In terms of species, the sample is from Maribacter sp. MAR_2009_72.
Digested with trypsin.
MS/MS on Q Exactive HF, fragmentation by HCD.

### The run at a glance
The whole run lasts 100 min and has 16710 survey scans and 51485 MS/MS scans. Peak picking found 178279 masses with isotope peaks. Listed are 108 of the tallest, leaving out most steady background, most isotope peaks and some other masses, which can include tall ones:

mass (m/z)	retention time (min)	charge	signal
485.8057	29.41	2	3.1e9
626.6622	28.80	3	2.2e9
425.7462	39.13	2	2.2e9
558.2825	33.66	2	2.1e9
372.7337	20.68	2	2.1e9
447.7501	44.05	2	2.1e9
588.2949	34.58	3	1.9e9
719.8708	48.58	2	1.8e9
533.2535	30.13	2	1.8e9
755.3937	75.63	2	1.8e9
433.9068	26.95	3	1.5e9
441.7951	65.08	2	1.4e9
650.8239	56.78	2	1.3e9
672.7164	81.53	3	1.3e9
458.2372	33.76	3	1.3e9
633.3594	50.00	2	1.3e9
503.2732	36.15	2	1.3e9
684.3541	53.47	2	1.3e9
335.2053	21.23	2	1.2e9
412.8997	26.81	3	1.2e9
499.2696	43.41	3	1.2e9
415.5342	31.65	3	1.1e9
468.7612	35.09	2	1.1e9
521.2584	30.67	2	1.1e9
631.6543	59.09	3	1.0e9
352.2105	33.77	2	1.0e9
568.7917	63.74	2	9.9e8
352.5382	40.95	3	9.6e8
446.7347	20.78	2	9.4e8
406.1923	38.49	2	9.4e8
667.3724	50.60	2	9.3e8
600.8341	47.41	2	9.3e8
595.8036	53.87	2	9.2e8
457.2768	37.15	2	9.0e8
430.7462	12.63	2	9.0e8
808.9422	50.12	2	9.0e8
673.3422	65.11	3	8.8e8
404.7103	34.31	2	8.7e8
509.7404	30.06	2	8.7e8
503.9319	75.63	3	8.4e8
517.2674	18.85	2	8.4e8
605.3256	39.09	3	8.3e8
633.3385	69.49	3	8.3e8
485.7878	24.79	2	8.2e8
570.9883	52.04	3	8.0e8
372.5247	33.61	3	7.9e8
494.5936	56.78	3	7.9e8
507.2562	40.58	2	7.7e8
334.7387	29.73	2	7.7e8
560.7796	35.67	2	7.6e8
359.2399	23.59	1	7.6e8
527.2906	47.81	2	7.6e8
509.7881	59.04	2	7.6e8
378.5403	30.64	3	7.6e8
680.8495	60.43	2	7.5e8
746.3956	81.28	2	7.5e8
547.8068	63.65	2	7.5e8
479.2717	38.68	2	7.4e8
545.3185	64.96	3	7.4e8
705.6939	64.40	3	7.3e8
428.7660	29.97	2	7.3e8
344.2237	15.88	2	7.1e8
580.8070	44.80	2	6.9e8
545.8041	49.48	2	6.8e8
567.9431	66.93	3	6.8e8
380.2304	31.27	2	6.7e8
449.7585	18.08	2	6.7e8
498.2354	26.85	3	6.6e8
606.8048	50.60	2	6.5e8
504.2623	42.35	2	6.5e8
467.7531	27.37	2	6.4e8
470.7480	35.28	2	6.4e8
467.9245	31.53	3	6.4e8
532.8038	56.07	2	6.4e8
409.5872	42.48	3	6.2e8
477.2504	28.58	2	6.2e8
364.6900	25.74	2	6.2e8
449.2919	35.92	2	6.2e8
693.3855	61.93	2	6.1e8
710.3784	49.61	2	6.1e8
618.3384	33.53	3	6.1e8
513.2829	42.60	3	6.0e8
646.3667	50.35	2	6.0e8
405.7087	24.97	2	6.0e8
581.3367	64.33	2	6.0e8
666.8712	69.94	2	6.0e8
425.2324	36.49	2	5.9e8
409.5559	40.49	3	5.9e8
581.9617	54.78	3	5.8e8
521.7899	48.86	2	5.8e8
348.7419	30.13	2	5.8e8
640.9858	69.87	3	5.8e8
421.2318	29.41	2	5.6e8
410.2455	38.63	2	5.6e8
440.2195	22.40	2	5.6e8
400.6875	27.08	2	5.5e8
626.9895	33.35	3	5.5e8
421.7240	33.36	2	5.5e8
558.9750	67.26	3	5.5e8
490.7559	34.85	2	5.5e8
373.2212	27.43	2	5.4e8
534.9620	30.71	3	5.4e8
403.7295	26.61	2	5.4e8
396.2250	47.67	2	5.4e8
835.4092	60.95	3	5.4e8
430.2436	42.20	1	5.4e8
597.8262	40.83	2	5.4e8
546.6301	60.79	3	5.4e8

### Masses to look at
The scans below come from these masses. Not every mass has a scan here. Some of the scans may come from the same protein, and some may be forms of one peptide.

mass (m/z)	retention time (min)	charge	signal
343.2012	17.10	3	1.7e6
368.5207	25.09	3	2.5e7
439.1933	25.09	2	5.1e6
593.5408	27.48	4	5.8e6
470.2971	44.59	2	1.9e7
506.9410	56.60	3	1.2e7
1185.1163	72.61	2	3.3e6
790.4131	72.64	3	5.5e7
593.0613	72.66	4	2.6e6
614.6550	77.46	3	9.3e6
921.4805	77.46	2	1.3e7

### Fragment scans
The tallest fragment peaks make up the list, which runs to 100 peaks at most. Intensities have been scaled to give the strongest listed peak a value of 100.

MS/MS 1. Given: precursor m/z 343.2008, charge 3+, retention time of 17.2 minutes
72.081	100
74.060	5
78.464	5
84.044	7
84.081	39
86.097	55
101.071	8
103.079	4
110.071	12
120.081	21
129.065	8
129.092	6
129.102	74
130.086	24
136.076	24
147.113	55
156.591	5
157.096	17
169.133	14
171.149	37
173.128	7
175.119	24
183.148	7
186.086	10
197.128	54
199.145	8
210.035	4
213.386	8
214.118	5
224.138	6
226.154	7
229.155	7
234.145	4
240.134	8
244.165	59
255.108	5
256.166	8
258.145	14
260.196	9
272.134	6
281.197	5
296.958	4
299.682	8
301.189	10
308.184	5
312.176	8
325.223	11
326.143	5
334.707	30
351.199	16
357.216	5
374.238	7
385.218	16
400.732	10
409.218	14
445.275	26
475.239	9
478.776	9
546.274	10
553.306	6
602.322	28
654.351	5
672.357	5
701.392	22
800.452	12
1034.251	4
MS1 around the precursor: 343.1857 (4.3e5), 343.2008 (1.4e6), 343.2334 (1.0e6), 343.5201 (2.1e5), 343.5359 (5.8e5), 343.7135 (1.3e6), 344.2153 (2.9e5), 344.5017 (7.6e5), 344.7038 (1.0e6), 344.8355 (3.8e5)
Fragment annotation: 72.081: V immonium, 74.060: y1^2+, 84.081: K-NH3 immonium, 101.071: a2, 129.065: b2, 129.102: y1-H2O, 130.086: y1-NH3, 147.113: y1, 256.166: internal GVV, 351.199: y6^2+, 400.732: y7^2+, 478.776: y9^2+, 602.322: y5, 701.392: y6, 800.452: y7
Interpretation: AGVVVSRPDK
Posterior probability: 95%
Close rivals: none close

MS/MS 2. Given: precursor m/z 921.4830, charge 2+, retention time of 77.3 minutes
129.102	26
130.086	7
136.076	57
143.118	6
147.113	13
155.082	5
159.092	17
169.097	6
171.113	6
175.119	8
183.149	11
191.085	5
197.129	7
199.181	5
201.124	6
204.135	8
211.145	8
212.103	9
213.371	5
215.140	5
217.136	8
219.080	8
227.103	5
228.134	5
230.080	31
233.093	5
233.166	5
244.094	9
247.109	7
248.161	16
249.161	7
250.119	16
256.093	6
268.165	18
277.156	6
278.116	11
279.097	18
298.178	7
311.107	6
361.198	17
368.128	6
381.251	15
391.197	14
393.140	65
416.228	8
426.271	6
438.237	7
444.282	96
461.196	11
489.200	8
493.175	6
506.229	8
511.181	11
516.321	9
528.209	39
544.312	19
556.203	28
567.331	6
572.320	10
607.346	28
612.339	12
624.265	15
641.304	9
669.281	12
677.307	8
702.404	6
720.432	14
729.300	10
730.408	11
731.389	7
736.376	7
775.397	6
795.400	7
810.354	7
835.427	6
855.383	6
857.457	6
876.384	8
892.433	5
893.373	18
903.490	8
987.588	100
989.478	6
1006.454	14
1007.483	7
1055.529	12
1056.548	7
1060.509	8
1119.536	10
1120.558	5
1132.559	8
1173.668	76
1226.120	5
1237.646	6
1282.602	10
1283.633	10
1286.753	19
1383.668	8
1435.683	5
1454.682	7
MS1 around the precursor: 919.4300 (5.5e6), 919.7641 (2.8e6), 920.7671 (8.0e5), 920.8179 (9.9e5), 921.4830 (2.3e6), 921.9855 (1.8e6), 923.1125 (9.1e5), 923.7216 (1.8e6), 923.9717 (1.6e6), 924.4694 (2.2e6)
Fragment annotation: 129.102: y1-H2O, 130.086: y1-NH3, 136.076: Y immonium, 143.118: internal AV-CO, 147.113: y1, 159.092: W immonium, 169.097: internal PA, 171.113: internal AV, 197.129: internal PV, 201.124: internal VT, 248.161: y2, 249.161: internal YI-CO, 250.119: internal NY-CO, 268.165: internal PAV, 277.156: internal YI, 278.116: internal NY, 279.097: b2, 298.178: internal PVT, 381.251: internal PAVL, 391.197: internal NYI, 393.140: b3, 426.271: y4-H2O, 444.282: y4, 506.229: internal DNYI, 528.209: a4, 544.312: internal PAVLY, 556.203: b4, 607.346: y5, 720.432: y6, 987.588: y9, 1173.668: y10, 1286.753: y11
Interpretation: YDNYIWPAVLYPVTK
Posterior probability: 90%
Close rivals: none close

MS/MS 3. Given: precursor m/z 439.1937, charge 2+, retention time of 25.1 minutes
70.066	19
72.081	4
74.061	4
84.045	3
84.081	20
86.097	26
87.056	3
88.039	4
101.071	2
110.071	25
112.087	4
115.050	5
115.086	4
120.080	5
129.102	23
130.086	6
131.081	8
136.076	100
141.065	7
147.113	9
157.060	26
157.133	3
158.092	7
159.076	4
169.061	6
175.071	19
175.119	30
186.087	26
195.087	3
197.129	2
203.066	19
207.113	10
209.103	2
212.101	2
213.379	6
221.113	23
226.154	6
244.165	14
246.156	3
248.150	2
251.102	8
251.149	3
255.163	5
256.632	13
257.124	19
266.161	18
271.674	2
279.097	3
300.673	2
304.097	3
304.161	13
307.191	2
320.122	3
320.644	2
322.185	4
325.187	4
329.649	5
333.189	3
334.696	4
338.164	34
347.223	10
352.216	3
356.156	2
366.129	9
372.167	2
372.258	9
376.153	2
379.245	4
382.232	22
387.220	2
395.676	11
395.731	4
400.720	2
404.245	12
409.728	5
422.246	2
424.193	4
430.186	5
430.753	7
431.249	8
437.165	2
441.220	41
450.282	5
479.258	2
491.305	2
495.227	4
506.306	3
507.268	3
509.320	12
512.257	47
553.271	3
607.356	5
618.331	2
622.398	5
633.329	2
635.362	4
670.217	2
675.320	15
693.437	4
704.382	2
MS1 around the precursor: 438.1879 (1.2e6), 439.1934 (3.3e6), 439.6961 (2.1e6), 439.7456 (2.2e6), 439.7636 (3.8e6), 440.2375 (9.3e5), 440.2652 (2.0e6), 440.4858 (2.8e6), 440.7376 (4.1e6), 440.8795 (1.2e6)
Fragment annotation: 84.045: E-H2O immonium, 88.039: D immonium, 110.071: H immonium, 112.087: R-NH3 immonium, 136.076: Y immonium, 158.092: y1-NH3, 175.071: a2, 175.119: y1, 203.066: b2, 209.103: internal AH, 251.102: internal DY-CO, 256.632: y4^2+, 279.097: internal DY, 304.161: y2, 329.649: y5-NH3^2+, 338.164: y5^2+, 366.129: b3, 372.167: internal YAH, 395.676: y6^2+, 424.193: y3-NH3, 430.186: precursor-H2O^2+, 437.165: b4, 441.220: y3, 495.227: y4-NH3, 512.257: y4, 675.320: y5
Interpretation: SDYAHER
Posterior probability: 99%
Close rivals: none close

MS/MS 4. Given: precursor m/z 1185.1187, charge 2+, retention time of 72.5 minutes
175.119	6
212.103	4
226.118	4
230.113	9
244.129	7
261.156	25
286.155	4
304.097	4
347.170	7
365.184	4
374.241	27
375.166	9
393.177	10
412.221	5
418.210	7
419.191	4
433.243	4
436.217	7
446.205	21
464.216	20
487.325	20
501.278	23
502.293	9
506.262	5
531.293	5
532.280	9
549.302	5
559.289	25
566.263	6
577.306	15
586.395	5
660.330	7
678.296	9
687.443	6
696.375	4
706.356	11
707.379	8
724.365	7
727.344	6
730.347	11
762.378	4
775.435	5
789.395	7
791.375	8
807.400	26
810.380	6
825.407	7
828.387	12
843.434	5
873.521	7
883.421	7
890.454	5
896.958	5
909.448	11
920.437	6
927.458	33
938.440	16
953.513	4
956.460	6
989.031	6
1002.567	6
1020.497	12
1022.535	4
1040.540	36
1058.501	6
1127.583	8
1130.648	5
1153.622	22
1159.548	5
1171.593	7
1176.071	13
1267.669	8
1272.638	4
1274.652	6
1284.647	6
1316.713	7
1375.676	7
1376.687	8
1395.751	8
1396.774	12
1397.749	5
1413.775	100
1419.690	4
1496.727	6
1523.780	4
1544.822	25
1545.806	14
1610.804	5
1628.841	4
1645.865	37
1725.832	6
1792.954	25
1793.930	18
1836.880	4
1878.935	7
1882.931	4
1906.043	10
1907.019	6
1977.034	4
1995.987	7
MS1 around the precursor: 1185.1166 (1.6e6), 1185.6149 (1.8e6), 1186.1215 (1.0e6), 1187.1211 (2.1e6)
Fragment annotation: 212.103: b3-H2O, 230.113: b3, 244.129: y2-NH3, 261.156: y2, 365.184: a4, 374.241: y3, 375.166: b4-H2O, 393.177: b4, 412.221: internal PGEK, 433.243: internal ALFT, 436.217: a5, 446.205: b5-H2O, 464.216: b5, 487.325: y4, 549.302: a6, 559.289: b6-H2O, 577.306: b6, 586.395: y5, 687.443: y6, 696.375: a7, 706.356: b7-H2O, 707.379: y12^2+, 724.365: b7, 727.344: internal PGEKEW, 807.400: b8-H2O, 825.407: b8, 873.521: y7, 883.421: b16-H2O^2+, 896.958: y15^2+, 938.440: b9-H2O, 953.513: y16^2+, 956.460: b9, 989.031: y17^2+, 1002.567: y8, 1130.648: y9, 1316.713: y11, 1395.751: y12-H2O, 1396.774: y12-NH3, 1413.775: y12, 1496.727: b14, 1544.822: y13, 1628.841: y14-NH3, 1645.865: y14, 1792.954: y15, 1882.931: b17, 1906.043: y16, 1977.034: y17, 1995.987: b18
Interpretation: AGTYALFTMPGEKEWTVILNK
Posterior probability: 99%
Close rivals: none close

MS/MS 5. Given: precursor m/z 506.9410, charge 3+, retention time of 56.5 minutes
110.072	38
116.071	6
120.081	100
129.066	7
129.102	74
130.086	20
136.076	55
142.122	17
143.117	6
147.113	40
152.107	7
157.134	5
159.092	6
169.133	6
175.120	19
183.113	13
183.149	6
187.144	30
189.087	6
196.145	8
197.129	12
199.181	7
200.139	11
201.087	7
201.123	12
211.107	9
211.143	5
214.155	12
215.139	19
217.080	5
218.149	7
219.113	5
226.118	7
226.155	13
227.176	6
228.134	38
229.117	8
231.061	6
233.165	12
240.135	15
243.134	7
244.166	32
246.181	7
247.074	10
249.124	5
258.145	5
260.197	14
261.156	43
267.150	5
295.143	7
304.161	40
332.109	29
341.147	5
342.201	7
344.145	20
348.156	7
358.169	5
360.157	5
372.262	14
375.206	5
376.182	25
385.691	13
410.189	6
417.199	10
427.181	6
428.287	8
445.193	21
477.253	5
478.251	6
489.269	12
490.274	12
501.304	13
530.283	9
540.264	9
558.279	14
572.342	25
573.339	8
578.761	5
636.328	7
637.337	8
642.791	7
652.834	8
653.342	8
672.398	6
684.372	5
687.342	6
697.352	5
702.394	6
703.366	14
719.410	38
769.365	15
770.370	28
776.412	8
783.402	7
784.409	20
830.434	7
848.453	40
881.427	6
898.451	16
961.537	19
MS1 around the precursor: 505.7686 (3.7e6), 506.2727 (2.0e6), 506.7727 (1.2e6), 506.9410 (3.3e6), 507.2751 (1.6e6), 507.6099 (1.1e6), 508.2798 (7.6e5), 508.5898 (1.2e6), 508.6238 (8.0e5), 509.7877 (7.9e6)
Fragment annotation: 120.081: F immonium, 129.102: y1-H2O, 130.086: y1-NH3, 147.113: y1, 187.144: a2, 197.129: b2-H2O, 215.139: b2, 226.155: y2-H2O, 244.166: y2, 332.109: internal TDD, 342.201: internal DLL, 344.145: internal DDL, 348.156: internal EFA, 372.262: y3, 417.199: a4, 427.181: b4-H2O, 445.193: b4, 501.304: y4, 530.283: a5, 540.264: b5-H2O, 558.279: b5, 572.342: y5, 703.366: y12^2+, 719.410: y6, 848.453: y7, 961.537: y8
Interpretation: LTDDLLEFAEKPK
Posterior probability: 99%
Close rivals: none close

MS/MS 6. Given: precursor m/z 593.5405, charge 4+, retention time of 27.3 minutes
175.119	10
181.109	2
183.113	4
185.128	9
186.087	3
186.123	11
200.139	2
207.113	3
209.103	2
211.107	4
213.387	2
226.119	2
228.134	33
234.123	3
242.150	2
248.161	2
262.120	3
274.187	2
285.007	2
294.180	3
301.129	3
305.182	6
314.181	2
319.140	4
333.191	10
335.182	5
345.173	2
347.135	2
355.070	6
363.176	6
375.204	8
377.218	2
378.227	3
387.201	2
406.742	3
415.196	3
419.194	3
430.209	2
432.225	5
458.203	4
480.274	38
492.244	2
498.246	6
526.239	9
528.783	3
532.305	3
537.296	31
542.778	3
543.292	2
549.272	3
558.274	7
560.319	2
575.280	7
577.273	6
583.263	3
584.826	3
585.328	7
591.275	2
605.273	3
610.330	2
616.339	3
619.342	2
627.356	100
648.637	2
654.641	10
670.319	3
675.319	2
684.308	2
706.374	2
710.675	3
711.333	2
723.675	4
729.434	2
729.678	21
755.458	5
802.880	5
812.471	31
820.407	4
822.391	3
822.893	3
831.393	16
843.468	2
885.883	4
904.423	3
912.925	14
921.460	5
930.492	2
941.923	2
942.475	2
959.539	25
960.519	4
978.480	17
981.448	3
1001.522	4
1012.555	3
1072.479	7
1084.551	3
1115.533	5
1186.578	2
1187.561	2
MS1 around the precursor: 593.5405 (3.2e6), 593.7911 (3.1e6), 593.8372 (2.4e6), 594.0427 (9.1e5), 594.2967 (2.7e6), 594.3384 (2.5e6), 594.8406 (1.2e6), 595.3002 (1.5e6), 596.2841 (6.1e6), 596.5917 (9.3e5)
Fragment annotation: 185.128: b2, 226.119: internal GPA, 228.134: internal GGI, 242.150: b3, 248.161: y2, 305.182: y3, 345.173: y8-NH3^2+, 363.176: internal GPAH, 419.194: internal PGTY, 526.239: internal PAHYG, 532.305: y6, 549.272: y12-H2O^2+, 558.274: y12^2+, 619.342: y7, 654.641: y20^3+, 675.319: y14^2+, 706.374: y8, 710.675: y22^3+, 729.678: y23^3+, 802.880: y17^2+, 820.407: y9, 822.391: y18-H2O^2+, 822.893: y18-NH3^2+, 831.393: y18^2+, 904.423: y10-NH3, 912.925: y19^2+, 921.460: b10, 978.480: y11, 981.448: y20^2+, 1115.533: y12, 1186.578: y13
Interpretation: AIGPAHYGPGTYAHGTNSSGGIGTK
Posterior probability: 99%
Close rivals: none close

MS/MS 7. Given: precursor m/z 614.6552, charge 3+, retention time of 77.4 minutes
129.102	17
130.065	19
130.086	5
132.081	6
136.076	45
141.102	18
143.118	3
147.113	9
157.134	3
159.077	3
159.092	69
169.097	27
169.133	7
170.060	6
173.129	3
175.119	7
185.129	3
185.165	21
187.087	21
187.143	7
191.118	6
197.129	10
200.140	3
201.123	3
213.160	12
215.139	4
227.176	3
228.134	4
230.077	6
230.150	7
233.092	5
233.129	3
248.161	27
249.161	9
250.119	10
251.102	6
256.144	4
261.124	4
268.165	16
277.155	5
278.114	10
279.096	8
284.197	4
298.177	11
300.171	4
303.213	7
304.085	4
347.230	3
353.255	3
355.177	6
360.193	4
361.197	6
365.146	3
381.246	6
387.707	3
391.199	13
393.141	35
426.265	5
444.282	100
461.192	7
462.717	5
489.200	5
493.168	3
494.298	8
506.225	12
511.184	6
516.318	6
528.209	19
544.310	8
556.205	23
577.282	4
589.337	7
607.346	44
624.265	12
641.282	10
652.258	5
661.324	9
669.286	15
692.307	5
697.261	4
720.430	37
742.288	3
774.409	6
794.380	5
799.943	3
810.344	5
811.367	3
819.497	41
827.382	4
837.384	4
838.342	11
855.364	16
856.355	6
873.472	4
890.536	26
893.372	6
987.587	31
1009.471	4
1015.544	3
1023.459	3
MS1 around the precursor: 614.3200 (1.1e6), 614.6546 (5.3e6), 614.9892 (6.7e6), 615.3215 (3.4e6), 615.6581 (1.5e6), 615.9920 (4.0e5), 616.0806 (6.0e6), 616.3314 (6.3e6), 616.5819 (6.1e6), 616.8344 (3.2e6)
The same neutral mass as scan 2, in a different charge state and at about the same time. Shared peaks include that scan's b3, b4, y1, y2, y4, y5, y6 and y9.
Fragment annotation: 129.102: y1-H2O, 130.086: y1-NH3, 136.076: Y immonium, 141.102: internal PA-CO, 147.113: y1, 159.092: W immonium, 169.097: internal PA, 169.133: internal PV-CO, 173.129: internal VT-CO, 185.165: internal VL-CO, 197.129: internal PV, 201.123: internal VT, 213.160: internal VL, 230.077: internal DN, 230.150: y2-H2O, 233.129: internal YP-CO, 248.161: y2, 249.161: internal YI-CO, 250.119: internal NY-CO, 251.102: a2, 261.124: internal YP, 268.165: internal PAV, 277.155: internal YI, 278.114: internal NY, 279.096: b2, 284.197: internal AVL, 298.177: internal PVT, 300.171: internal IW, 347.230: y3, 355.177: internal WPA, 360.193: internal YPV, 365.146: a3, 391.199: internal NYI, 393.141: b3, 444.282: y4, 494.298: y9^2+, 506.225: internal DNYI, 528.209: a4, 544.310: internal PAVLY, 556.205: b4, 589.337: y5-H2O, 607.346: y5, 652.258: b5-NH3, 669.286: b5, 720.430: y6, 819.497: y7, 838.342: b6-NH3, 855.364: b6, 890.536: y8, 987.587: y9, 1023.459: b8
Interpretation: YDNYIWPAVLYPVTK
Posterior probability: 99%
Close rivals: none close

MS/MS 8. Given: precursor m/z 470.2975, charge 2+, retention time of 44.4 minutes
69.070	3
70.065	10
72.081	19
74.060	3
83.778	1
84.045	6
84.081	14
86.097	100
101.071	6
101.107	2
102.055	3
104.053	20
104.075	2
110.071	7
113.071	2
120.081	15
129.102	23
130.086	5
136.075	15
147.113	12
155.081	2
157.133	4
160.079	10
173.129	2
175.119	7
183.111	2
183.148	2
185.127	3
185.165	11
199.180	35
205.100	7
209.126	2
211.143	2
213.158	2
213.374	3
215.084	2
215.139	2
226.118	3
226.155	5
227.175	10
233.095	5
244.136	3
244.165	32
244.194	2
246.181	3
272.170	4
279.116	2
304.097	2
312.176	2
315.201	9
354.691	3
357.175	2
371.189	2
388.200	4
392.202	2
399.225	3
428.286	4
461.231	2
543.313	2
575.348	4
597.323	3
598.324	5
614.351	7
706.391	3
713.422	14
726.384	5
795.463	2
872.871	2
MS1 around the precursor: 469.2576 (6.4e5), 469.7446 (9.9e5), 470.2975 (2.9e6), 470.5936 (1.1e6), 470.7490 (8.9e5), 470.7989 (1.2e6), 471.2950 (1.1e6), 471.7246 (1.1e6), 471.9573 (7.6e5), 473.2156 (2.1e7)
Fragment annotation: 70.065: P immonium, 72.081: V immonium, 84.081: K-NH3 immonium, 86.097: L/I immonium, 101.107: K immonium, 129.102: y1-H2O, 130.086: y1-NH3, 147.113: y1, 157.133: internal IA-CO, 185.127: internal IA, 185.165: internal IV-CO, 199.180: a2, 213.158: internal IV, 226.155: y2-H2O, 227.175: b2, 244.165: y2, 315.201: y3, 399.225: internal IVAD, 428.286: y4, 543.313: y5, 597.323: y6-NH3, 614.351: y6, 713.422: y7
Interpretation: LIVADIAPK
Posterior probability: 99%
Close rivals: none close

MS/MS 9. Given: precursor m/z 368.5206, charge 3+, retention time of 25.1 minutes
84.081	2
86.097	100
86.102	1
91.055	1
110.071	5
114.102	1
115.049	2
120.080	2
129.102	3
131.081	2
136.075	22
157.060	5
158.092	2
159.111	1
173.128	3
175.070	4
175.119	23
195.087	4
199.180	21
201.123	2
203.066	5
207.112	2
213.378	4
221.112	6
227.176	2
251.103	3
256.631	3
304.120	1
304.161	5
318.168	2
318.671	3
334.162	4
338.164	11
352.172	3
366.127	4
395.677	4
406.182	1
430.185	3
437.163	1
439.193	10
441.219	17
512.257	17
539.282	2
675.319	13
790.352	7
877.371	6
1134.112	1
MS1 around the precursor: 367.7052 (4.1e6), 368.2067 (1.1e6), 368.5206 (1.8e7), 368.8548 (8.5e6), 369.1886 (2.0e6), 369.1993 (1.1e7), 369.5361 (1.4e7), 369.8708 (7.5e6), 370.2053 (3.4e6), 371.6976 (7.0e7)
Against scan 3, this peptide measures about 226.17 Da heavier. The two peak together, so the shorter may have broken off the longer in the ion source. The peaks in common include that scan's y1, y2, y3, y4, y4^2+, y5, y5^2+ and y6^2+.
Fragment annotation: 86.097: L/I immonium, 110.071: H immonium, 136.075: Y immonium, 158.092: y1-NH3, 173.128: internal IS-CO, 175.070: internal SD-CO, 175.119: y1, 199.180: a2, 201.123: internal IS, 203.066: internal SD, 221.112: y3^2+, 227.176: b2, 256.631: y4^2+, 304.161: y2, 338.164: y5^2+, 366.127: internal SDY, 395.677: y6^2+, 430.185: y7-H2O^2+, 437.163: internal SDYA, 439.193: y7^2+, 441.219: y3, 512.257: y4, 675.319: y5, 790.352: y6, 877.371: y7
Interpretation: IISDYAHER
Posterior probability: 99%
Close rivals: none close

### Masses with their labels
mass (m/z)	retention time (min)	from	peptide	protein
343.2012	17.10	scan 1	AGVVVSRPDK	-
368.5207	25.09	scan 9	IISDYAHER	Uncharacterized protein (A0ABY0U453)
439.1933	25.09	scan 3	SDYAHER	Uncharacterized protein (A0ABY0U453)
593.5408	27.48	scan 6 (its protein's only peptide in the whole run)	AIGPAHYGPGTYAHGTNSSGGIGTK	Membrane dipeptidase (A0ABY0UZW2) (rests on one peptide)
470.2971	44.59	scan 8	LIVADIAPK	-
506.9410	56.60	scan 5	LTDDLLEFAEKPK	-
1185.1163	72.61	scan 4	AGTYALFTMPGEKEWTVILNK	-
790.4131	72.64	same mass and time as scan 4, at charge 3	AGTYALFTMPGEKEWTVILNK	-
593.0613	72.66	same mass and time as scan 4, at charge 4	AGTYALFTMPGEKEWTVILNK	-
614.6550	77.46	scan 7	YDNYIWPAVLYPVTK	-
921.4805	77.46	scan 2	YDNYIWPAVLYPVTK	-

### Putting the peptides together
- Scans 3 and 9: 2 peptides of Uncharacterized protein (SAMN05192545_0648, A0ABY0U453, Maribacter dokdonensis). These scans cover residues 194-202 of its 283 residues.